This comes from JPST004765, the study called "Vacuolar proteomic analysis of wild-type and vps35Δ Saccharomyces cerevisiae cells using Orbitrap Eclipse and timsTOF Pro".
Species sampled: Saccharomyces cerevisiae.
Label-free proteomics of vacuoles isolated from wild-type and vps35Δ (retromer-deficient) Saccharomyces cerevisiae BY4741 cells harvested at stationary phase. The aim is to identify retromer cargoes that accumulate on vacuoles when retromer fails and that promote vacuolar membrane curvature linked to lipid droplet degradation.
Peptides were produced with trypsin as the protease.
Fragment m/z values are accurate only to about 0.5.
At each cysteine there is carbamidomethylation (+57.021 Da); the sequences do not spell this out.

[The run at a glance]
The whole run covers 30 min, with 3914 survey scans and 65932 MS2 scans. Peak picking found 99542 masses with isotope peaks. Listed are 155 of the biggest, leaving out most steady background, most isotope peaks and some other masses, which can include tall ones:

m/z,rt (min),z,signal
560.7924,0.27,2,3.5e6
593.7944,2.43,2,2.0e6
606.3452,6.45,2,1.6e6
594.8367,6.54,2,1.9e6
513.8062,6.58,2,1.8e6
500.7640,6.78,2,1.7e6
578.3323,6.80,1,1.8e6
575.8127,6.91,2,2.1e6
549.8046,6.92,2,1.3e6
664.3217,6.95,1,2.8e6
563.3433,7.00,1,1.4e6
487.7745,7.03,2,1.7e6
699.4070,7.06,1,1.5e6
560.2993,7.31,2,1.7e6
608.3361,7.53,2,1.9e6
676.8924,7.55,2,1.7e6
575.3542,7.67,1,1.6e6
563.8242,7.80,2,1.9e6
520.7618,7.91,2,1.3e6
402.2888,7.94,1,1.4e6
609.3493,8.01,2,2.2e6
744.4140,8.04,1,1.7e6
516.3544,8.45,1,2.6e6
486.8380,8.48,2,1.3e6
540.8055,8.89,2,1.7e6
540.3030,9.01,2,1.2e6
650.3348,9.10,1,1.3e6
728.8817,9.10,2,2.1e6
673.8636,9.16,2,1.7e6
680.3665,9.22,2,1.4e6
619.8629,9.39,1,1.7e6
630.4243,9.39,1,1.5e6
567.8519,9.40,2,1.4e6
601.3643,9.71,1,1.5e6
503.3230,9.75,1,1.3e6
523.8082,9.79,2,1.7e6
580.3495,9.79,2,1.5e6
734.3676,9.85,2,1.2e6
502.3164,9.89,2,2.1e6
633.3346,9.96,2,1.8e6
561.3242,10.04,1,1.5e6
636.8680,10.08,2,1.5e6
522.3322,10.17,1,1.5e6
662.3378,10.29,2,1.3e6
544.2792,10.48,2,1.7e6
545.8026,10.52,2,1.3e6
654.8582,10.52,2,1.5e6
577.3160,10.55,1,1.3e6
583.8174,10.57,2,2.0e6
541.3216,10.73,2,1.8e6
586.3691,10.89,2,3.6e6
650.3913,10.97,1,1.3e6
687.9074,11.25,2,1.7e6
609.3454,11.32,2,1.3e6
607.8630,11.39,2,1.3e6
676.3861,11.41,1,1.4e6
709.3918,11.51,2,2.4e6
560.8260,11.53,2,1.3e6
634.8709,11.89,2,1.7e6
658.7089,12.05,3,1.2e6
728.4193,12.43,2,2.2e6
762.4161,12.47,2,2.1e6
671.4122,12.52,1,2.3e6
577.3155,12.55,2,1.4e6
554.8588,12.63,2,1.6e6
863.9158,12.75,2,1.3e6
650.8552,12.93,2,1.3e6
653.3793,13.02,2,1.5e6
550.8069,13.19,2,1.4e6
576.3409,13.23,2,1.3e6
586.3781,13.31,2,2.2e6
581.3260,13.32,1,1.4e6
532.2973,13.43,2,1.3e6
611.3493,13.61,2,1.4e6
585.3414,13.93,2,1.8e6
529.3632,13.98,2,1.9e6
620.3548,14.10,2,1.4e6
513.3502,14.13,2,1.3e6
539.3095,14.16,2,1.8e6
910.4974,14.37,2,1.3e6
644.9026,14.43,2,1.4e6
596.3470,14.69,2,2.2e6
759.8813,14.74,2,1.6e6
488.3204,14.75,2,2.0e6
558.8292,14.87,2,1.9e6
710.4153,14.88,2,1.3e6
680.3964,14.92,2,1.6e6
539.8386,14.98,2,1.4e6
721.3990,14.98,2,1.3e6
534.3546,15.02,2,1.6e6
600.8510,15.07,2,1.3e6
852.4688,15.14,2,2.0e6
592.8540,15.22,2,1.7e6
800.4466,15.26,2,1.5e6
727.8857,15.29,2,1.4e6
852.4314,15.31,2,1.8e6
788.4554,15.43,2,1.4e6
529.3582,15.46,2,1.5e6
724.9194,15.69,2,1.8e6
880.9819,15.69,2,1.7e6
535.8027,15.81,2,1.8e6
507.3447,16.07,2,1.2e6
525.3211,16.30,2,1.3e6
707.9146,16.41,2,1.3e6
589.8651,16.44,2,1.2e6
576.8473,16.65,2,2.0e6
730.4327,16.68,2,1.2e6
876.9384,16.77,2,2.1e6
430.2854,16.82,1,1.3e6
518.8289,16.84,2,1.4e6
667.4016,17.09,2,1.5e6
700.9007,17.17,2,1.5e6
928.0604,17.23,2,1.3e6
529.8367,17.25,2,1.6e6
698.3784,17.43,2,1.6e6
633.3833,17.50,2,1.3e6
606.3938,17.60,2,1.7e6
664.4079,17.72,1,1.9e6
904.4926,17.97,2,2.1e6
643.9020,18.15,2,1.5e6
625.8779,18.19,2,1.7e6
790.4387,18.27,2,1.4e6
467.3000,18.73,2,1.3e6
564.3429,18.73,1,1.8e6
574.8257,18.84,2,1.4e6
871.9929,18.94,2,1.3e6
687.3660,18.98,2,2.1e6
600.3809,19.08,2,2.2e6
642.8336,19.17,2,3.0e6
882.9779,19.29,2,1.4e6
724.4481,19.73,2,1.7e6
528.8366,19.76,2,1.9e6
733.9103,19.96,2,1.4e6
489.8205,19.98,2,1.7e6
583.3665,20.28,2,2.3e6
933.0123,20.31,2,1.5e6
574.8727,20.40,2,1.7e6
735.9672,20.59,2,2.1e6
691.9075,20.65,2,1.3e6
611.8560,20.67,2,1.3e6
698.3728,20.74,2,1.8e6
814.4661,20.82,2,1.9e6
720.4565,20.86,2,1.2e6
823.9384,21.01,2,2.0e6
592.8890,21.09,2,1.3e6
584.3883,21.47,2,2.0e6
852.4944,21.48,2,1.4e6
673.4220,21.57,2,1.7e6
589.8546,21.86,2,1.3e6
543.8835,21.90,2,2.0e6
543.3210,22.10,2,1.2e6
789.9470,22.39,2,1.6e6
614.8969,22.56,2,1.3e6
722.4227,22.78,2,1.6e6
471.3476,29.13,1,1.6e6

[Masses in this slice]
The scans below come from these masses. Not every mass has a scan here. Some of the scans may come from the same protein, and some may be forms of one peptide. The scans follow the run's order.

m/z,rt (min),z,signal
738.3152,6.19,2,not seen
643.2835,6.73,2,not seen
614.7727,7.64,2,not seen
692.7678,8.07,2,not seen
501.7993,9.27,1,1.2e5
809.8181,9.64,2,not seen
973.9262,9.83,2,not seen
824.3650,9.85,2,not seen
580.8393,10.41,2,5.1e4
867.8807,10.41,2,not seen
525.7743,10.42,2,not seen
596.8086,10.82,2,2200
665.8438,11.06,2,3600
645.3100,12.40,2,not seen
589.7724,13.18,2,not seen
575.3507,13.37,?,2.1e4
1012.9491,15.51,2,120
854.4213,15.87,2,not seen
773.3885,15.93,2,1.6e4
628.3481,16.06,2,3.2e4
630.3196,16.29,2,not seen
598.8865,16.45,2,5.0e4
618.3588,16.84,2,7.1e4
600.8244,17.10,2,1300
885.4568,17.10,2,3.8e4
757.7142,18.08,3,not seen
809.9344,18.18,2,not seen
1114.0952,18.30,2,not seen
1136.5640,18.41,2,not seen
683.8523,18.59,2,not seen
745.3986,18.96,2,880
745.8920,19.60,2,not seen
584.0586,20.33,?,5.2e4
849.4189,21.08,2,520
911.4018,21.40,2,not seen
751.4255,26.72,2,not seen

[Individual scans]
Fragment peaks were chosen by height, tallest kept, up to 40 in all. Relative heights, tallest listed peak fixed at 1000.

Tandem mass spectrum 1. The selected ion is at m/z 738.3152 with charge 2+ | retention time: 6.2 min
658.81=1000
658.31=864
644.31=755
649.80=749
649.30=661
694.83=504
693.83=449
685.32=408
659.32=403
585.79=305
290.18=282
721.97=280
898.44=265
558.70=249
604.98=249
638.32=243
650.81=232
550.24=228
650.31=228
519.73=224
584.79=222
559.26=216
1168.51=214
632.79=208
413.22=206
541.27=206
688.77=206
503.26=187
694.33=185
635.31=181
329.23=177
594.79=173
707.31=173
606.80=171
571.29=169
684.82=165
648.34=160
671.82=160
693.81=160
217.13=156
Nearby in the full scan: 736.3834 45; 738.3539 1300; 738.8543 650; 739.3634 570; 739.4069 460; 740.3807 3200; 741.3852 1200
Peak labels: y_3 (290.18), y_7 (707.31), b_3 (329.23), b_10^2+ (550.24), b_12^2+ (658.31), b_13^2+ (693.83), b_11-18 (1168.51), a_5 (503.26)
Assignment: LQSSDHTQDSSEAA
Assignment confidence: 0.60

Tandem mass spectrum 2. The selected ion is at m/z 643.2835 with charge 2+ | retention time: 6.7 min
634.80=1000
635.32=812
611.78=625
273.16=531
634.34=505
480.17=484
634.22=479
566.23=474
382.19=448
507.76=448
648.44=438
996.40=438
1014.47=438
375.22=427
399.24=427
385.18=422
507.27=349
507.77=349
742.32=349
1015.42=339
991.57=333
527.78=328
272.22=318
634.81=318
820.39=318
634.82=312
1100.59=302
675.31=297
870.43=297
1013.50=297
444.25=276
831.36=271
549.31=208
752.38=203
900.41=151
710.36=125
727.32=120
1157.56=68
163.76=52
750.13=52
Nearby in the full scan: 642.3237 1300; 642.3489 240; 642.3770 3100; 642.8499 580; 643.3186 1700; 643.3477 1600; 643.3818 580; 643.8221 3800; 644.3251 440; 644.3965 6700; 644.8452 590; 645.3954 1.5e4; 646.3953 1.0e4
Peak labels: y_2 (272.22), y_6 (742.32), y_9 (1013.50), y_10 (1100.59), y_11 (1157.56), b_3 (273.16), b_10 (1014.47), b_10-18 or y_9-17 (996.40), precursor-18^2+ (634.34), b_10 isotope (1015.42)
Assignment: QGSPSSSMHDPR
Assignment confidence: 0.90

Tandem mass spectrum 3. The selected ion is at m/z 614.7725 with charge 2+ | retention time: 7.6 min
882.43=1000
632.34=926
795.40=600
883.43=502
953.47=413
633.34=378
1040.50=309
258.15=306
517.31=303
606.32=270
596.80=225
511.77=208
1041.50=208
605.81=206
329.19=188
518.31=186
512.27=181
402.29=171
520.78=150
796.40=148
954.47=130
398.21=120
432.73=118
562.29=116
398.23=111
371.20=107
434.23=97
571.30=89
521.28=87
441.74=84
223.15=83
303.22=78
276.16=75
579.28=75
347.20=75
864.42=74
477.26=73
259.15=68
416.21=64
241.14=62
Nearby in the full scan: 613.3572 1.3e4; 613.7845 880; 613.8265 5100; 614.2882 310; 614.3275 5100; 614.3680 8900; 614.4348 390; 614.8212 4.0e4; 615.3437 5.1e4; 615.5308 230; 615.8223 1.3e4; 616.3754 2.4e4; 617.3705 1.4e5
Peak labels: y_2 (303.22), y_3 (402.29), y_4 (517.31), y_5 (632.34), y_6 (795.40), y_6^2+ (398.21), y_7 (882.43), y_7^2+ (441.74), y_8 (953.47), y_8^2+ (477.26), y_9 (1040.50), y_9^2+ (520.78), y_10^2+ (571.30), b_3 (276.16), b_4 (347.20), b_5 (434.23), y_7-18 (864.42), y_7-18^2+ (432.73), y_9-18^2+ (511.77), y_10-18^2+ (562.29), b_3-18 (258.15), b_4-18 (329.19), b_5-18 (416.21), b_6-18 (579.28), precursor-18^2+ (605.81), y_5 isotope (633.34), y_6 isotope (796.40), y_7 isotope (883.43), y_8 isotope (954.47), y_9 isotope (1041.50)
Assignment: STSASYDDVQR
Assignment confidence: 0.99

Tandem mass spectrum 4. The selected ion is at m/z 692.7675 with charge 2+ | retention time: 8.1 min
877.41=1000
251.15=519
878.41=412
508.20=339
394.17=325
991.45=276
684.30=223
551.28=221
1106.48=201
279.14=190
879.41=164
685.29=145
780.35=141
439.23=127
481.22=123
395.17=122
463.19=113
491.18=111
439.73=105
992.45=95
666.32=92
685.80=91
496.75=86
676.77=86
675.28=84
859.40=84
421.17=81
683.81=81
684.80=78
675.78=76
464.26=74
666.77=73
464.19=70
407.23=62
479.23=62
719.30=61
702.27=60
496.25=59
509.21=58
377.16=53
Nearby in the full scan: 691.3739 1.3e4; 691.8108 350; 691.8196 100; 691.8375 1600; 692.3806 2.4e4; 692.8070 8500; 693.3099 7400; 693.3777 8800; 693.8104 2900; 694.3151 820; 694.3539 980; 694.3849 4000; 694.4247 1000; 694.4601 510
Peak labels: y_3 (407.23), y_4 (464.26), y_5 (551.28), y_6 (666.32), y_7 (780.35), y_8 (877.41), y_8^2+ (439.23), y_9 (991.45), y_9^2+ (496.25), y_10 (1106.48), b_2 (279.14), b_3 (394.17), b_4 (508.20), b_6 (719.30), y_8-18 (859.40), b_3-17 (377.16), b_4-17 (491.18), b_6-17 (702.27), a_2 (251.15), precursor-18^2+ (683.81), b_3 isotope (395.17), b_4 isotope (509.21), y_8 isotope (878.41), y_9 isotope (992.45)
Assignment: DYDNPNDSGMEK
Assignment confidence: 0.99

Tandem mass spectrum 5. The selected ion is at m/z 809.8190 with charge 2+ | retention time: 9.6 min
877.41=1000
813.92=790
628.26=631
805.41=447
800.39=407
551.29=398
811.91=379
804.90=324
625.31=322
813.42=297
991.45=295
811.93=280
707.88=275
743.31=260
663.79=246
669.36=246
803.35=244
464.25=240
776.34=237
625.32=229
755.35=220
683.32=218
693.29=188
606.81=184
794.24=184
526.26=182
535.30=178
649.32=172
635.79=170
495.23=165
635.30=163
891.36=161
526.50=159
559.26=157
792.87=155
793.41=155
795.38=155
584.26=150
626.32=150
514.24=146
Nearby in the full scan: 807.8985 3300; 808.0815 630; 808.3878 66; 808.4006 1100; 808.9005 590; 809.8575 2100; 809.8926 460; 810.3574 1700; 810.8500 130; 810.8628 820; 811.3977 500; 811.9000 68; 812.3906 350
Against scan 4, this peptide measures about 234.10 Da heavier. Recurring here: scan 4's y_4, y_5, y_8 and y_9. Moved by the same mass: that scan's b_3 to 628.26 (b_5 here).
Peak labels: y_4 (464.25), y_5 (551.29), y_8 (877.41), y_9 (991.45), y_11^2+ (635.30), b_5 (628.26), y_6-17 (649.32), b_4-18 (495.23), precursor-18^2+ (800.39)
Assignment: AYDYDNPNDSGMEK
Assignment confidence: 0.80

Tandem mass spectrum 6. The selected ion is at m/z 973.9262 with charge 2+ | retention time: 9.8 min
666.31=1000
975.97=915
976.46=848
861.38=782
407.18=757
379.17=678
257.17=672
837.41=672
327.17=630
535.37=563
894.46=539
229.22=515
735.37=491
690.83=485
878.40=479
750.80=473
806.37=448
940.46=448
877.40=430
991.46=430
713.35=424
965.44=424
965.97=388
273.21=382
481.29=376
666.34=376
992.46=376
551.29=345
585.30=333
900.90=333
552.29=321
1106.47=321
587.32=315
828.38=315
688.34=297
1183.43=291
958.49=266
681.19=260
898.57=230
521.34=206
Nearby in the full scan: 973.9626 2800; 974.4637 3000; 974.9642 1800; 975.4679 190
Relative to scan 4, the neutral mass is about 562.32 Da heavier. Shared peaks include scan 4's y_3, y_5, y_6, y_8, y_9 and y_10.
Peak labels: y_3 (407.18), y_5 (551.29), y_6 (666.31), y_8 (877.40), y_9 (991.46), y_10 (1106.47), a_5 (535.37)
Assignment: KVTAYDYDNPNDSGMEK
Assignment confidence: 0.90

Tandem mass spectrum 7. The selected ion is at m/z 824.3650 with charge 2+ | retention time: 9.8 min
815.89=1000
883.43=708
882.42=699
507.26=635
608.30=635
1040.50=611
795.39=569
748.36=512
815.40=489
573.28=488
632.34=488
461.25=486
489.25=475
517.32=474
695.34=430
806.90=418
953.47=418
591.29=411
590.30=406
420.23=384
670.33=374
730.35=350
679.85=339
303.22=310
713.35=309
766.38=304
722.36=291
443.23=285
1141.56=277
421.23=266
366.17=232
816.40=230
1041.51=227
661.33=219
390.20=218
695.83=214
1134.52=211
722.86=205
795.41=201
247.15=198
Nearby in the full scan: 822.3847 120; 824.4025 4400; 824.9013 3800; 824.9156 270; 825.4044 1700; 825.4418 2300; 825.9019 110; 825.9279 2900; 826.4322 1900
Relative to scan 3, the neutral mass is about 419.18 Da heavier. Shared peaks include that scan's y_2, y_4, y_5, y_6, y_7, y_8 and y_9. Moved by the same mass: scan 3's b_3 to 695.34 (b_7 here), b_4 to 766.38 (b_8 here).
Peak labels: y_2 (303.22), y_4 (517.32), y_5 (632.34), y_6 (795.39), y_7 (882.42), y_8 (953.47), y_9 (1040.50), y_10 (1141.56), y_13^2+ (722.36), b_4 (420.23), b_5 (507.26), b_6 (608.30), b_7 (695.34), b_8 (766.38), b_5-18 (489.25), b_6-18 (590.30), b_6-17 (591.29), b_8-18 (748.36), precursor-18^2+ (815.40), y_9 isotope (1041.51)
Assignment: FGSQSTSASYDDVQR
Assignment confidence: 0.99

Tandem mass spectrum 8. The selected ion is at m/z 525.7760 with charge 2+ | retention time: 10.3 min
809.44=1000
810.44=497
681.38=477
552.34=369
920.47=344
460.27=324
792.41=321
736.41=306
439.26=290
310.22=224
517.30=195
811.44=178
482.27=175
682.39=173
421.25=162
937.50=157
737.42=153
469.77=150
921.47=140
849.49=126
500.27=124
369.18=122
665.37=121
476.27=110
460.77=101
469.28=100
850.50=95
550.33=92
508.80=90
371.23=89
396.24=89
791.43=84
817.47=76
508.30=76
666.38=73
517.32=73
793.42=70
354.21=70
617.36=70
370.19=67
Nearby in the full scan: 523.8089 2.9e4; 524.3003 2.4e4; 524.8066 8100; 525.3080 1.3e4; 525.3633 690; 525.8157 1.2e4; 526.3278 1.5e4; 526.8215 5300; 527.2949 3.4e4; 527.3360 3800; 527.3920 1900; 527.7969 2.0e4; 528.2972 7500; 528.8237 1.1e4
Peak labels: y_2 (310.22), y_3 (439.26), y_4 (552.34), y_5 (681.38), y_6 (809.44), y_7 (937.50), y_7^2+ (469.28), y_3-18 (421.25), y_6-18 (791.43), y_6-17 (792.41), y_7-17 (920.47), b_4-17 (482.27), y_5 isotope (682.39), y_6-17 isotope (793.42), y_6 isotope (810.44), y_7-17 isotope (921.47)
Assignment: LQQELEYK
Assignment confidence: 0.99

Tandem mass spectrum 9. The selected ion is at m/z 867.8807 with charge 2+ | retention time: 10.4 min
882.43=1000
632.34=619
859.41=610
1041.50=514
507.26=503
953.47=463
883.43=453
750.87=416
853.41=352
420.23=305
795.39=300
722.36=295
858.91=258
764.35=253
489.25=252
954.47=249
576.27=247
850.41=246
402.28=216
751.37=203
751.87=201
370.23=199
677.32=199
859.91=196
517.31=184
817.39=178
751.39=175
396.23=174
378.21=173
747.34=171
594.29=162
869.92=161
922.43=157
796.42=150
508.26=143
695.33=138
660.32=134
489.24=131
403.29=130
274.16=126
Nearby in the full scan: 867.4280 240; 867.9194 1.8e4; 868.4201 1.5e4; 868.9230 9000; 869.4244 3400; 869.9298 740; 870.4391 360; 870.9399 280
Against scan 7, the neutral mass is about 87.03 Da heavier. The peaks in common include scan 7's y_4, y_5, y_6, y_7, y_8 and y_13^2+. Moved by the same mass: scan 7's b_4 to 507.26 (b_5 here), b_5 to 594.29 (b_6 here), b_6 to 695.33 (b_7 here), b_8 to 853.41 (b_9 here).
Peak labels: y_3 (402.28), y_4 (517.31), y_5 (632.34), y_6 (795.39), y_7 (882.43), y_8 (953.47), y_13^2+ (722.36), y_14^2+ (750.87), b_5 (507.26), b_6 (594.29), b_7 (695.33), b_9 (853.41), b_3-18 (274.16), b_5-18 (489.25), b_6-18 (576.27), b_7-18 (677.32), b_8-18 (764.35), b_10-18 (922.43), precursor-18^2+ (858.91), b_5 isotope (508.26), y_6 isotope (796.42), y_7 isotope (883.43), y_8 isotope (954.47)
Assignment: SFGSQSTSASYDDVQR
Assignment confidence: 0.99

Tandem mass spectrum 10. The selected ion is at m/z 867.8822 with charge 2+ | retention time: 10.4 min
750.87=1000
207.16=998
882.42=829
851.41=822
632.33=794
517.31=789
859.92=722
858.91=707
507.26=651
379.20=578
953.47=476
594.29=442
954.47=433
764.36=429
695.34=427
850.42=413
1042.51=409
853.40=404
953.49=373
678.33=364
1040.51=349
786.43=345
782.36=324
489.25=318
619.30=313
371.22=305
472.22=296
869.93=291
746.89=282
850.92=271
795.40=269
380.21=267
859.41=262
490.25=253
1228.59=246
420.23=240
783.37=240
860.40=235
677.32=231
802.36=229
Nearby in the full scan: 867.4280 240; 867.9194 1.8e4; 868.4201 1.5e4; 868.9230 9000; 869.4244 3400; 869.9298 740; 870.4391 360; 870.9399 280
Same precursor as scan 9 and at about the same time. Recurring here: scan 9's b_7, b_9, y_4, y_5, y_6, y_7, y_8 and y_14^2+.
Peak labels: y_4 (517.31), y_5 (632.33), y_6 (795.40), y_7 (882.42), y_8 (953.47), y_9 (1040.51), y_11 (1228.59), y_14^2+ (750.87), b_4 (379.20), b_5 (507.26), b_6 (594.29), b_7 (695.34), b_8 (782.36), b_9 (853.40), b_5-18 (489.25), b_7-18 (677.32), b_7-17 (678.33), b_8-18 (764.36), a_2 (207.16), precursor-18^2+ (858.91)
Assignment: SFGSQSTSASYDDVQR
Assignment confidence: 0.99

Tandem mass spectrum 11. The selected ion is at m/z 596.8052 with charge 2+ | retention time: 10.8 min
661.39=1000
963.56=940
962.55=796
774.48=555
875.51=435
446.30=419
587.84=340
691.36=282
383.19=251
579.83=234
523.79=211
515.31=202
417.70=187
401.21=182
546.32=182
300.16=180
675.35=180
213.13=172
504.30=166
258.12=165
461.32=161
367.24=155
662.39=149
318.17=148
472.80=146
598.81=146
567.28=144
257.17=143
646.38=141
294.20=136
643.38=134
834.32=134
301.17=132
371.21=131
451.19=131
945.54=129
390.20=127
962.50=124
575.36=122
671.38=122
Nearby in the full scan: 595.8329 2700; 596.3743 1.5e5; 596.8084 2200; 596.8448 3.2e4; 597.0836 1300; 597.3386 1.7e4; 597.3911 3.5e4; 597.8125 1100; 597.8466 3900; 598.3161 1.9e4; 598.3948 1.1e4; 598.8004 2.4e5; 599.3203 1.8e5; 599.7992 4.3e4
Peak labels: y_4 (446.30), y_6 (661.39), y_7 (774.48), y_8 (875.51), y_9 (962.55), y_10^2+ (546.32), b_3 (318.17), y_6-18 (643.38), y_9-17 (945.54), b_2-18 (213.13), b_3-18 (300.16), b_4-18 (401.21), a_5 (504.30), precursor-18^2+ (587.84), y_6 isotope (662.39)
Assignment: TESTLSQDALK
Assignment confidence: 0.99

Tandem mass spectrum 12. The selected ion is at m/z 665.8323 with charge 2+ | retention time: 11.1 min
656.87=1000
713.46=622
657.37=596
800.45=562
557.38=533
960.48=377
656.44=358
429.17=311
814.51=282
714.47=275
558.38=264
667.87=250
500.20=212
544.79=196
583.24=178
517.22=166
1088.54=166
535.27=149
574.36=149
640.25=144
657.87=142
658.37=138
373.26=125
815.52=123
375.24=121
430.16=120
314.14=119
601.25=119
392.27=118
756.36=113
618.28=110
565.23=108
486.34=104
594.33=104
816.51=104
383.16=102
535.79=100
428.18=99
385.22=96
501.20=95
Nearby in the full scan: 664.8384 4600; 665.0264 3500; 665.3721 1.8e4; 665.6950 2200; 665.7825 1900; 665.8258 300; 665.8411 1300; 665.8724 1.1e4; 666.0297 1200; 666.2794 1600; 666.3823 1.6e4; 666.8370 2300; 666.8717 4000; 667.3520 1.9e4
Peak labels: y_3 (373.26), y_4 (486.34), y_5 (557.38), y_6 (656.44), y_7 (713.46), y_8 (814.51), b_5 (517.22), b_6 (618.28), b_3-17 (314.14), b_4-18 (428.18), b_4-17 (429.17), b_5-17 (500.20), b_6-17 (601.25), b_8-18 (756.36), precursor-18^2+ (656.87), b_4-17 isotope (430.16), b_5-17 isotope (501.20), y_5 isotope (558.38), y_7 isotope (714.47), y_8 isotope (815.52)
Assignment: QSDDATGVAIRPT
Assignment confidence: 0.99

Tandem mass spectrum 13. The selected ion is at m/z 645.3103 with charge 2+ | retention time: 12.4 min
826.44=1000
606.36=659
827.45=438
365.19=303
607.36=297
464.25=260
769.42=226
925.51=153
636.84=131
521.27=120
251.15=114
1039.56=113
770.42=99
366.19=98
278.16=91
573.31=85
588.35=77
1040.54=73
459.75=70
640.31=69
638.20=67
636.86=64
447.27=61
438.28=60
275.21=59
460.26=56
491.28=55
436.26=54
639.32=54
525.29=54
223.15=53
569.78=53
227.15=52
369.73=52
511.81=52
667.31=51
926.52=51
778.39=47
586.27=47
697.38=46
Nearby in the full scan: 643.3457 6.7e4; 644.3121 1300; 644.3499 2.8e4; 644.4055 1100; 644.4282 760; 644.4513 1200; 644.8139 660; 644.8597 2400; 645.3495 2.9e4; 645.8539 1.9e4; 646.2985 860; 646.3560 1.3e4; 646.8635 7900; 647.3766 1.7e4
Peak labels: y_3 (275.21), y_4 (438.28), y_6 (606.36), y_7 (769.42), y_8 (826.44), y_9 (925.51), y_10 (1039.56), b_2 (251.15), b_3 (365.19), b_4 (464.25), b_5 (521.27), y_5-18 (491.28), y_6-18 (588.35), b_4-17 (447.27), b_6-17 (667.31), a_2 (223.15), a_4 (436.26), b_3 isotope (366.19), y_6 isotope (607.36), y_7 isotope (770.42), y_8 isotope (827.45), y_9 isotope (926.52), y_10 isotope (1040.54)
Assignment: SYNVGYPAYGAK
Assignment confidence: 0.99

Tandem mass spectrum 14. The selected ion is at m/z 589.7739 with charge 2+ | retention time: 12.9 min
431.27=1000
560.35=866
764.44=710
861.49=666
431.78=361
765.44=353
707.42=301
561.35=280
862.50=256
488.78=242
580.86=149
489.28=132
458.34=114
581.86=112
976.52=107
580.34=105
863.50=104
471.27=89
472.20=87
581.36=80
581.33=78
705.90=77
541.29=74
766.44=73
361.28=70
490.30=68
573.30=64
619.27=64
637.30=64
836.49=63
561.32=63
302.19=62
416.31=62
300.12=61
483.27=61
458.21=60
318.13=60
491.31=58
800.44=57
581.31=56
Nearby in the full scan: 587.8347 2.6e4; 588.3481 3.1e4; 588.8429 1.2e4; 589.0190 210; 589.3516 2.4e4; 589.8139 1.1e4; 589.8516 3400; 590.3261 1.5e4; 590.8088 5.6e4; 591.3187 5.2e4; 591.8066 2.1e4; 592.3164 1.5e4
Peak labels: y_3 (416.31), y_5 (560.35), y_6 (707.42), y_7 (764.44), y_8 (861.49), y_8^2+ (431.27), y_9 (976.52), y_9^2+ (488.78), b_3 (318.13), b_5 (472.20), b_6 (619.27), b_3-18 (300.12), precursor-18^2+ (580.86), y_5 isotope (561.32), y_7 isotope (765.44), y_8 isotope (862.50)
Assignment: DSDPGFGSLQR
Assignment confidence: 0.99

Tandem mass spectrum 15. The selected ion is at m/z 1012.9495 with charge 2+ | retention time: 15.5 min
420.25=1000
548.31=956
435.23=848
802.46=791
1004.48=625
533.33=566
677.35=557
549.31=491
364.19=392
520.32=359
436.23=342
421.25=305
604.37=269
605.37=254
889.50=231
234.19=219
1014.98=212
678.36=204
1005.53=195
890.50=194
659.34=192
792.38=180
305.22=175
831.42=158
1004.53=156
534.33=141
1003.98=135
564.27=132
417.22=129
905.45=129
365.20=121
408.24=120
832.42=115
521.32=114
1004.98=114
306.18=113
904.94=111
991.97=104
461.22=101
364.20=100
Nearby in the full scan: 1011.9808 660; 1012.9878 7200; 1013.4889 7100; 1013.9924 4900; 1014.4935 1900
Peak labels: y_2 (234.19), y_3 (305.22), y_4 (420.25), y_5 (533.33), y_6 (604.37), y_8 (802.46), y_9 (889.50), y_10 (1004.48), y_16^2+ (831.42), y_17^2+ (904.94), b_3 (364.19), b_4 (435.23), b_5 (548.31), b_6 (677.35), b_7 (792.38), b_4-18 (417.22), b_6-18 (659.34), a_5 (520.32), precursor-18^2+ (1003.98), y_4 isotope (421.25), b_4 isotope (436.23), y_5 isotope (534.33), b_6 isotope (678.36)
Assignment: SEFALEDNDDSPTAIDASK
Assignment confidence: 0.99

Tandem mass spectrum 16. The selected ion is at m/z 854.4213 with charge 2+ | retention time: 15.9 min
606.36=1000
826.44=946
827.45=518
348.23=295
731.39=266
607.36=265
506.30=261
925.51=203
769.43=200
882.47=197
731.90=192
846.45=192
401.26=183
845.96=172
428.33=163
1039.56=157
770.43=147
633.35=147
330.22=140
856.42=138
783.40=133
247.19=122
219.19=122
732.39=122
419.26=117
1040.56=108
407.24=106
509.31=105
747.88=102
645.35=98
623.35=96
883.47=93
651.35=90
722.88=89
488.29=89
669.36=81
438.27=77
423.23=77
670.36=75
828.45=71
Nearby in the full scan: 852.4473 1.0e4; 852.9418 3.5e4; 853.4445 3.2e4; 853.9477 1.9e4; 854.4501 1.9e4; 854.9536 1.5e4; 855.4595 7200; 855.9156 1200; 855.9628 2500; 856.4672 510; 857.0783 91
Compared with scan 13, this peptide measures about 418.22 Da heavier. Recurring here: that scan's y_4, y_6, y_7, y_8, y_9 and y_10. Moved by the same mass: scan 13's b_2 to 669.36 (b_6 here), b_3 to 783.40 (b_7 here), b_4 to 882.47 (b_8 here).
Peak labels: y_4 (438.27), y_5 (509.31), y_6 (606.36), y_7 (769.43), y_8 (826.44), y_9 (925.51), y_10 (1039.56), y_12^2+ (645.35), y_14^2+ (731.39), b_2 (247.19), b_3 (348.23), b_4 (419.26), b_5 (506.30), b_6 (669.36), b_7 (783.40), b_8 (882.47), b_3-18 (330.22), b_4-18 (401.26), b_5-18 (488.29), b_6-18 (651.35), a_2 (219.19), y_6 isotope (607.36), y_8 isotope (827.45), b_8 isotope (883.47), y_10 isotope (1040.56)
Assignment: FVTASYNVGYPAYGAK
Assignment confidence: 0.99

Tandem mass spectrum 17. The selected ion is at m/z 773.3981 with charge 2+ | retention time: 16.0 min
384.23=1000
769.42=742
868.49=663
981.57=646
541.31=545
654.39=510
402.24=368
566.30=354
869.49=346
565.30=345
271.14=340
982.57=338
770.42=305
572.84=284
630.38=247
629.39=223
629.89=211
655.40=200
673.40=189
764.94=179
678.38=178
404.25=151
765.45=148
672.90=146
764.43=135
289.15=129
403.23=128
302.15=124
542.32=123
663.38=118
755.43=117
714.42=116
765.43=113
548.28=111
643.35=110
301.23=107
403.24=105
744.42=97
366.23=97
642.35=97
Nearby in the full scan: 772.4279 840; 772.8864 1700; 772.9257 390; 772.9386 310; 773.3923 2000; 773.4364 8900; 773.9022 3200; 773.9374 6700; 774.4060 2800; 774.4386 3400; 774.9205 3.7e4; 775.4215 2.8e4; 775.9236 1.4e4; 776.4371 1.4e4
Peak labels: y_4 (404.25), y_5 (541.31), y_6 (654.39), y_7 (769.42), y_8 (868.49), y_9 (981.57), y_10^2+ (572.84), y_11^2+ (629.39), y_12^2+ (672.90), b_3 (289.15), b_4 (402.24), b_5 (565.30), b_6 (678.38), b_3-18 (271.14), b_4-18 (384.23), b_5-17 (548.28), precursor-18^2+ (764.43), b_4 isotope (403.23), y_5 isotope (542.32), y_6 isotope (655.40), y_7 isotope (770.42), y_8 isotope (869.49), y_9 isotope (982.57)
Assignment: NSSLYLVDLHGAEK
Assignment confidence: 0.99

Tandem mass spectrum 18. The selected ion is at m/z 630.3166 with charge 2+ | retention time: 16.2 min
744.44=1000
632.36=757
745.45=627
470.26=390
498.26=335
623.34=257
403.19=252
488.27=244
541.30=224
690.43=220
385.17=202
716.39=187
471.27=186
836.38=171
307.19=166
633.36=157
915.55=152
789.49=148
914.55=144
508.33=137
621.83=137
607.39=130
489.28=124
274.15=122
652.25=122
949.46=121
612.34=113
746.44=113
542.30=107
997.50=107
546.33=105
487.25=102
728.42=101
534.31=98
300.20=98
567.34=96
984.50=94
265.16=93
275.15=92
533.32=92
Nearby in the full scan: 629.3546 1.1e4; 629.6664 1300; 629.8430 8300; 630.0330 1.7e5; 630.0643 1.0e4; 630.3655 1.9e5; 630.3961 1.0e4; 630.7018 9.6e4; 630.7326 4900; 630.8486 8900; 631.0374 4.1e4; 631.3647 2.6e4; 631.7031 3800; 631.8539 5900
Peak labels: y_2 (307.19), y_4 (534.31), y_6 (744.44), y_8 (914.55), b_4 (403.19), b_4-18 (385.17), b_5-18 (498.26), y_6 isotope (745.45)
Assignment: ESEGILPNICK
Assignment confidence: 0.99

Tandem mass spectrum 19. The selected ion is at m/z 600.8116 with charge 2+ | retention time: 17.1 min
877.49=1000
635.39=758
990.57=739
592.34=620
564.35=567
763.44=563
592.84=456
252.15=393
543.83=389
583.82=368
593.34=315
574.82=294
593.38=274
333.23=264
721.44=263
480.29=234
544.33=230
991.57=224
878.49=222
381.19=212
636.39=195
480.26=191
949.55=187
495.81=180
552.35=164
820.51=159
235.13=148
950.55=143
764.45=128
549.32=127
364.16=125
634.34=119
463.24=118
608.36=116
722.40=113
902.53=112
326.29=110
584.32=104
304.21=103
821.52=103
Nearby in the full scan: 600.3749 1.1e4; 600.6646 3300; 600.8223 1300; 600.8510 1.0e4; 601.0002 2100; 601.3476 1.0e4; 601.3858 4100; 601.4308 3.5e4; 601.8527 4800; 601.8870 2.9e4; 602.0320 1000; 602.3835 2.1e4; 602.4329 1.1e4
Peak labels: y_2 (333.23), y_5 (608.36), y_7 (820.51), y_8 (949.55), y_9^2+ (543.83), b_2 (252.15), b_3 (381.19), b_5 (593.38), b_2-17 (235.13), b_3-17 (364.16), b_4-17 or y_3-17 (463.24), b_4 or y_3 (480.26), y_6 or b_7 (721.44), y_7 isotope (821.52), y_8 isotope (950.55)
Assignment: NHEVLGAFWK
Assignment confidence: 0.99

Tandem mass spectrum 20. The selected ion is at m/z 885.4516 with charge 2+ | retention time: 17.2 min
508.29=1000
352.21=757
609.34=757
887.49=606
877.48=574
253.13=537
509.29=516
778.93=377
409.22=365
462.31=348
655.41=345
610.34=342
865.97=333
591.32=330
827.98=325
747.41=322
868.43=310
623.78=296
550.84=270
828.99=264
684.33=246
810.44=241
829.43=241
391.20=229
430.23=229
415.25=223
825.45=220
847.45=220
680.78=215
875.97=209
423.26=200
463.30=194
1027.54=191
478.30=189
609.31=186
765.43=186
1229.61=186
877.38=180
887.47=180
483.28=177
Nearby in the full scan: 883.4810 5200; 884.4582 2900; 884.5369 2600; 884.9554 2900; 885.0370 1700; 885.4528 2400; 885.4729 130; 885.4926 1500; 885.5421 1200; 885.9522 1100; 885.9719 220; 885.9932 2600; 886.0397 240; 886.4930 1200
Peak labels: y_4 (462.31), y_16^2+ (827.98), b_2 (253.13), b_3 (352.21), b_4 (409.22), b_5 (508.29), b_6 (609.34), y_8-17 (847.45), b_4-18 (391.20), b_6-18 (591.32), b_6 isotope (610.34)
Assignment: DHVGVTPLSSLSDSVTR
Assignment confidence: 0.99

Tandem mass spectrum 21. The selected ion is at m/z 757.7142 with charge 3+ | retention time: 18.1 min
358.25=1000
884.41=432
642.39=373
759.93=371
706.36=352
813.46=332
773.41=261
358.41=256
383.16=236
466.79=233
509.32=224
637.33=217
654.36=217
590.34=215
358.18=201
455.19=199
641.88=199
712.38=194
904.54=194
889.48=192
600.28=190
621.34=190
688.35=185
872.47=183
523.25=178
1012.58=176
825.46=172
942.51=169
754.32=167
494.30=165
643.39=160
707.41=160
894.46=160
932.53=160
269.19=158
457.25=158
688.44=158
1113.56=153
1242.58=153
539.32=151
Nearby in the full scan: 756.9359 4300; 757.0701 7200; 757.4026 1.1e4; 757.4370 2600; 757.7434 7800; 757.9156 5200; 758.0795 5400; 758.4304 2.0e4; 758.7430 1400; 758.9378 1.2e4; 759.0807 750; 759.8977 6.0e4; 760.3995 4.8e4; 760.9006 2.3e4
Peak labels: y_3 (358.25), y_6 (642.39), y_8 (813.46), y_9 (942.51), y_12 (1113.56), y_14^2+ (621.34), b_13^2+ (637.33), b_18^2+ (872.47), y_18-18^2+ (825.46), b_6-17 (688.35), b_9-18 (1012.58), y_6 isotope (643.39)
Assignment: FLNNDTLLVAGGGGEGNNGIPNK
Assignment confidence: 0.90

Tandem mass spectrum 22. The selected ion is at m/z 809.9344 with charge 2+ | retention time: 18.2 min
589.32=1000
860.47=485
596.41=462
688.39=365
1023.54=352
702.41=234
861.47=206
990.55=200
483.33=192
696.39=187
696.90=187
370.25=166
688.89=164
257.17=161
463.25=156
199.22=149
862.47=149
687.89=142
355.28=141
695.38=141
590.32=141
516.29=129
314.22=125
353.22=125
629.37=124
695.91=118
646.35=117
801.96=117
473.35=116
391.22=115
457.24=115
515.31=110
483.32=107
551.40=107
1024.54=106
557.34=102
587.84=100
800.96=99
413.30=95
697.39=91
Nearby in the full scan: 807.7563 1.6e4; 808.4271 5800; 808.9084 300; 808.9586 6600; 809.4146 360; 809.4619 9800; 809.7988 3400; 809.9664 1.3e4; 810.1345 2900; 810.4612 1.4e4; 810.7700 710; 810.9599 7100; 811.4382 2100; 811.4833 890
Peak labels: y_3 (391.22), y_5 (589.32), y_6 (702.41), y_8 (860.47), y_9 (1023.54), y_12^2+ (696.90), b_3 (355.28), b_4 (483.33), b_5 (596.41), a_2 (199.22), precursor-18^2+ (800.96), y_5 isotope (590.32), y_8 isotope (861.47), y_9 isotope (1024.54)
Assignment: LLQQLYGTLPTDEK
Assignment confidence: 0.99

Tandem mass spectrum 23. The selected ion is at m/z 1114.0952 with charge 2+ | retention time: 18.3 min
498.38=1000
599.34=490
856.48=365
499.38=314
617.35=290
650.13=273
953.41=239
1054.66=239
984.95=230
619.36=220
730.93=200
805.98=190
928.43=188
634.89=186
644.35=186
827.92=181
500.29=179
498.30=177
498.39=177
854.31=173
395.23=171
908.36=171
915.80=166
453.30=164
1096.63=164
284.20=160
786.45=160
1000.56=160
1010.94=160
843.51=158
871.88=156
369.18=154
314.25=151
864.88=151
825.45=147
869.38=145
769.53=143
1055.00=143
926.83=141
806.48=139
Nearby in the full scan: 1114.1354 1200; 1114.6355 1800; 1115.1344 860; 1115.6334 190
Peak labels: y_4 (498.38), y_7 (769.53), y_10 (1054.66), y_16^2+ (805.98), b_6 (617.35), b_6-18 (599.34), b_9 or y_8 (856.48)
Assignment: IVSESTPAATESPTSGTIPLIR
Assignment confidence: 0.60

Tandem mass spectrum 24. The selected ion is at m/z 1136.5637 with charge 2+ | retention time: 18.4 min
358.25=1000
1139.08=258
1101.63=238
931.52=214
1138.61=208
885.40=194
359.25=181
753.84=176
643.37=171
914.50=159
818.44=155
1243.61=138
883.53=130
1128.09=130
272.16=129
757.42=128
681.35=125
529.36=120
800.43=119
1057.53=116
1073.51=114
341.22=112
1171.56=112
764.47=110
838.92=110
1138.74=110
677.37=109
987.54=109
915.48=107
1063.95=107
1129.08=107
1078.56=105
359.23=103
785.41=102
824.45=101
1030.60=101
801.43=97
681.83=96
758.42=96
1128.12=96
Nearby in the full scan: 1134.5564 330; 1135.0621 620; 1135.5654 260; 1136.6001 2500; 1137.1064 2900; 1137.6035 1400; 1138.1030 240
Peak labels: y_3 (358.25), y_6 (643.37), y_7 (757.42), y_11 (1057.53), y_11^2+ (529.36), y_13 (1171.56), b_7 (818.44), b_8 (931.52), b_9 (1030.60), b_10 (1101.63), y_3-17 (341.22), b_7-18 (800.43), b_8-17 (914.50), a_6 (677.37), y_3 isotope (359.23), b_8-17 isotope (915.48)
Assignment: FLNNDTLLVAGGGGEGNN(+0.98)GIPNK
Assignment confidence: 0.45
Next best: FLNNDTLLVAGGGGEGNNGIPN(+0.98)K (prob. 0.15)
Positional isomers that this scan does not fully resolve.

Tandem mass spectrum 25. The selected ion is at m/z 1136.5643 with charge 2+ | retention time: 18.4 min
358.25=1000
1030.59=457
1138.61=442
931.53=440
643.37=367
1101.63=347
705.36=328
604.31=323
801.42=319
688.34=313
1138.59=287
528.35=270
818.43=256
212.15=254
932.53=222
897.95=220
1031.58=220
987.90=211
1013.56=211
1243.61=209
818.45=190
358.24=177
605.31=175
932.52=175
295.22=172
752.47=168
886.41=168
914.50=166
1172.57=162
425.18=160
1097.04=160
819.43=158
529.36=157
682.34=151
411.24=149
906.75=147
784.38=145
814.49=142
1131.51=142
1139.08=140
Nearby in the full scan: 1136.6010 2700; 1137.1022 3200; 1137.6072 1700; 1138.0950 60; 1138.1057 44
Peak labels: y_3 (358.25), y_5 (528.35), y_6 (643.37), y_8 (814.49), y_17^2+ (784.38), b_5 (604.31), b_6 (705.36), b_7 (818.43), b_8 (931.53), b_9 (1030.59), b_10 (1101.63), b_6-17 (688.34), b_7-17 (801.42), b_8-17 (914.50), b_9-17 (1013.56), b_8 isotope (932.52), b_9 isotope (1031.58)
Assignment: FLNNDTLLVAGGGGEGNN(+0.98)GIPNK
Assignment confidence: 0.80

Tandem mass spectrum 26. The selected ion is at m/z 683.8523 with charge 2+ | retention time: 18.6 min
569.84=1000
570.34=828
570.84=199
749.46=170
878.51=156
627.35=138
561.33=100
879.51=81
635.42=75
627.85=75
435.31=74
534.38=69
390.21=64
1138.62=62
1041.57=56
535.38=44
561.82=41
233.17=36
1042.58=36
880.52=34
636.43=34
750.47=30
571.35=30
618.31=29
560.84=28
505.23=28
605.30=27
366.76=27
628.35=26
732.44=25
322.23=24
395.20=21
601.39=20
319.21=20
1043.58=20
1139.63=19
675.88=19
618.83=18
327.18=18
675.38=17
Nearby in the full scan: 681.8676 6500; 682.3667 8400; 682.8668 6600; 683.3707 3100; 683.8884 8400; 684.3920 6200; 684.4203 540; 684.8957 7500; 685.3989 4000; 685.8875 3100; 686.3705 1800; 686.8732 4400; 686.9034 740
Peak labels: y_2 (322.23), y_3 (435.31), y_4 (534.38), y_5 (635.42), y_6 (749.46), y_7 (878.51), y_8 (1041.57), y_9 (1138.62), y_9^2+ (569.84), y_10^2+ (627.35), b_5 (618.31), y_9-18^2+ (560.84), y_5 isotope (636.43), y_6 isotope (750.47), y_7 isotope (879.51), y_8 isotope (1042.58), y_9 isotope (1139.63)
Assignment: IDPYENTVLFR
Assignment confidence: 0.99

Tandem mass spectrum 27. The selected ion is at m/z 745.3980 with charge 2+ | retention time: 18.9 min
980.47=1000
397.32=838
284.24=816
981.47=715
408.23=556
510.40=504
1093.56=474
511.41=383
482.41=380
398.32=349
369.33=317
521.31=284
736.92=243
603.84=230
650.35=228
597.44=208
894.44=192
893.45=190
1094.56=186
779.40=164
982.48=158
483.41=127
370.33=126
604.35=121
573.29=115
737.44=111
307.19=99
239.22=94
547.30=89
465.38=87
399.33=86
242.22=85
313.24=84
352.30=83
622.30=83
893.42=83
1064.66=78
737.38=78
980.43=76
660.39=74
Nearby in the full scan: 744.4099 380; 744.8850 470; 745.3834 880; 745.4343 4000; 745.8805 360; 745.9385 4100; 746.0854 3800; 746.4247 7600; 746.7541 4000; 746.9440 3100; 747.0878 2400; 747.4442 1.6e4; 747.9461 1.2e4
Peak labels: y_2 (307.19), y_3 (408.23), y_4 (521.31), y_5 (650.35), y_6 (779.40), y_7 (893.45), y_8 (980.47), y_9 (1093.56), y_9^2+ (547.30), y_10^2+ (603.84), y_11^2+ (660.39), b_3 (284.24), b_4 (397.32), b_5 (510.40), b_6 (597.44), b_10-18 (1064.66), a_4 (369.33), a_5 (482.41), precursor-17^2+ (737.38), y_8 isotope (981.47), y_9 isotope (1094.56)
Assignment: LGLLISNEEITCK
Assignment confidence: 0.99

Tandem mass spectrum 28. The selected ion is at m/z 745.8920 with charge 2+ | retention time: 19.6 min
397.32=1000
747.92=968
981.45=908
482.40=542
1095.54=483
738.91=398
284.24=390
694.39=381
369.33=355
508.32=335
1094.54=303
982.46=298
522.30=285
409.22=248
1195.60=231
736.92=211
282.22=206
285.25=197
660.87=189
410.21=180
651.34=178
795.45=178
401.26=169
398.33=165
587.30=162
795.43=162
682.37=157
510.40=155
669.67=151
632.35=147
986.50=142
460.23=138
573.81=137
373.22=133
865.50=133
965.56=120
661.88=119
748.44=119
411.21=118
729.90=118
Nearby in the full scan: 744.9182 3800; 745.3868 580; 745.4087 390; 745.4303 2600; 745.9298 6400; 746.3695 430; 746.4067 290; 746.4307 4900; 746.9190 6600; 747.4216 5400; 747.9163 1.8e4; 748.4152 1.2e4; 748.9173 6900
Peak labels: nothing assigned
Assignment: no peptide assigned

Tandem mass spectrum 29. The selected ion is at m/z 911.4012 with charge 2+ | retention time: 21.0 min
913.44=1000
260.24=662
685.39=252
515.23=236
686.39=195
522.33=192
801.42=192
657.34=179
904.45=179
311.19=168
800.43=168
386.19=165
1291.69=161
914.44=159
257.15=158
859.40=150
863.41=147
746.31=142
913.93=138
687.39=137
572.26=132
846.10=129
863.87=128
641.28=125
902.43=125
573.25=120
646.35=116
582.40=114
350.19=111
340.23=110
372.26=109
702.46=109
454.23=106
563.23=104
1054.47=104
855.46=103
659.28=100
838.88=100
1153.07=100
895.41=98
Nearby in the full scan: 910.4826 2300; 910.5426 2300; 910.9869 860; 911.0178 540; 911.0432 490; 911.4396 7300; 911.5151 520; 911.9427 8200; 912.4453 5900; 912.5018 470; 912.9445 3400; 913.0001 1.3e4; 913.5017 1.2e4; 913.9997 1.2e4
Peak labels: y_2 (260.24), y_4 (522.33), y_5 (685.39), y_6 (800.43), y_9^2+ (582.40), b_4 (386.19), b_5 (515.23), b_6 (572.26), b_7 (659.28), b_8 (746.31), b_9 (859.40), b_7-18 (641.28), precursor-18^2+ (902.43)
Assignment: PAGCEGSSLYDYFDLK
Assignment confidence: 0.99

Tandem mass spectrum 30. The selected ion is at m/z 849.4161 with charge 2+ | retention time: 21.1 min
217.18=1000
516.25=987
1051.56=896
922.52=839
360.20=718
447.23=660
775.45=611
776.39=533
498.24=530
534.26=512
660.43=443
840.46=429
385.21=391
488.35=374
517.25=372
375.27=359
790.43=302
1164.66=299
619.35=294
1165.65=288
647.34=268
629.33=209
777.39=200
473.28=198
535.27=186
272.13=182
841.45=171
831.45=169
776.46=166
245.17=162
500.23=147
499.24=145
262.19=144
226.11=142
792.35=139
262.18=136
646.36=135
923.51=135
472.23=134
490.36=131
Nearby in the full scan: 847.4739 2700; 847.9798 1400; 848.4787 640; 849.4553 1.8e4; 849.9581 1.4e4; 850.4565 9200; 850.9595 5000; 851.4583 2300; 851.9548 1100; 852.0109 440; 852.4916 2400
Peak labels: y_2 (262.19), y_3 (375.27), y_4 (488.35), y_6 (660.43), y_7 (775.45), y_8 (922.52), y_9 (1051.56), y_10 (1164.66), b_2 (245.17), b_3 (360.20), b_4 (447.23), b_5 (534.26), b_6 (647.34), b_5-18 (516.25), b_6-18 (629.33), a_2 (217.18), a_6 (619.35), precursor-18^2+ (840.46), b_5-18 isotope (517.25), b_5 isotope (535.27)
Assignment: MIDSSLEFDTALIDK
Assignment confidence: 0.99

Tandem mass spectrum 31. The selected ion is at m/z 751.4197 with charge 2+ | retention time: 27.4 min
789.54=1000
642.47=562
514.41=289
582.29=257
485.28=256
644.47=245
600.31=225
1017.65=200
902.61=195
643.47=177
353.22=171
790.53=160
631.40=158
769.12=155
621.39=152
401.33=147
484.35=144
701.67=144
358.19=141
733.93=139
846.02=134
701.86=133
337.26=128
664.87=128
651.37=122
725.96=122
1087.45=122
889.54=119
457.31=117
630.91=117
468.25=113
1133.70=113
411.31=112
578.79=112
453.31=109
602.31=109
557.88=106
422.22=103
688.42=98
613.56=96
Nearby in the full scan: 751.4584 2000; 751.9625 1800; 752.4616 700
Peak labels: y_3 (401.33), y_4 (514.41), y_5 (642.47), y_6 (789.54), y_7 (902.61), y_8 (1017.65), b_4 (485.28), b_5 (600.31), b_3-18 (353.22), b_4-17 (468.25), b_5-18 (582.29), a_4 (457.31), y_5 isotope (643.47), y_6 isotope (790.53)
Assignment: ELQNDLFQLLLR
Assignment confidence: 0.99

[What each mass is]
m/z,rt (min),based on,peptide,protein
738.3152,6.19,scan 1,LQSSDHTQDSSEAA (uncertain),"CSR1, if the peptide is right"
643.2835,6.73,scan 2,QGSPSSSMHDPR,SWC3
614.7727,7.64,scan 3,STSASYDDVQR,VTC5
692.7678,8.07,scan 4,DYDNPNDSGMEK,VTC5
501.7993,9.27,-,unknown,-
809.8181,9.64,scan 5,AYDYDNPNDSGMEK (uncertain),"VTC5, if the peptide is right"
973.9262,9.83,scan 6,KVTAYDYDNPNDSGMEK,VTC5
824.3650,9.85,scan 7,FGSQSTSASYDDVQR,VTC5
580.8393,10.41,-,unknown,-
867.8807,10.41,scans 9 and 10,SFGSQSTSASYDDVQR,VTC5
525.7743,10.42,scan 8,LQQELEYK,SMY1
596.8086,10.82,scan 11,TESTLSQDALK,SMY1
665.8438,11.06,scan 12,QSDDATGVAIRPT,CWP1
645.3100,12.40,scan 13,SYNVGYPAYGAK,SEC12
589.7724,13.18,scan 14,DSDPGFGSLQR,ORC4
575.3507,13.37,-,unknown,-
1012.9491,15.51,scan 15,SEFALEDNDDSPTAIDASK,SEC12
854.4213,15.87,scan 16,FVTASYNVGYPAYGAK,SEC12
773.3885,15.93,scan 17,NSSLYLVDLHGAEK,SMY1
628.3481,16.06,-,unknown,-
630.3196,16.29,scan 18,ESEGILPNICK,SMY1
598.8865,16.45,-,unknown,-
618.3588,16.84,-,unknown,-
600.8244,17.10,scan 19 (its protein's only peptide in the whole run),NHEVLGAFWK,KSH1 (rests on one peptide)
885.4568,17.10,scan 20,DHVGVTPLSSLSDSVTR,SEY1
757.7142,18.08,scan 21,FLNNDTLLVAGGGGEGNNGIPNK,SEC12
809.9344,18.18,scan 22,LLQQLYGTLPTDEK,ORC4
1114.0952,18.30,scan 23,IVSESTPAATESPTSGTIPLIR (uncertain),"SWC3, if the peptide is right"
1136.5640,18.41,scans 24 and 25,FLNNDTLLVAGGGGEGNN(+0.98)GIPNK (uncertain),"SEC12, if the peptide is right"
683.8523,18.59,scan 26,IDPYENTVLFR,SMY1
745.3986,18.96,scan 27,LGLLISNEEITCK,SEY1
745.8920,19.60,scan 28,unknown,-
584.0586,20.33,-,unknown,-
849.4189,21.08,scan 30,MIDSSLEFDTALIDK,VTC5
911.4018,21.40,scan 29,PAGCEGSSLYDYFDLK,SEY1
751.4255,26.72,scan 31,ELQNDLFQLLLR,VTC5

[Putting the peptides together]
- Scans 3, 4, 6, 7, 9, 10, 30 and 31: 7 peptides of Vacuole transporter chaperone complex subunit 5 (VTC5, P38966). These scans cover residues 31-47, 253-267, 558-569 and 731-746 of its 869 residues. Scan 5 may belong here too.
- Scans 8, 11, 17, 18 and 26: 5 peptides of Kinesin-related protein SMY1 (SMY1, P32364). These scans cover residues 49-59, 129-139, 255-268, 273-283 and 491-498 of its 656 residues.
- Scans 13, 15, 16 and 21: 4 peptides of Guanine nucleotide-exchange factor SEC12 (SEC12, P11655). These scans cover residues 3-41 and 62-80 of its 471 residues. Scans 24 and 25 may belong here too.
- Scans 14 and 22: 2 peptides of Origin recognition complex subunit 4 (ORC4, P54791). These scans cover residues 44-54 and 56-69 of its 529 residues.
- Scans 20, 27 and 29: 3 peptides of Protein SEY1 (SEY1, Q99287). These scans cover residues 181-197, 209-224 and 432-444 of its 776 residues.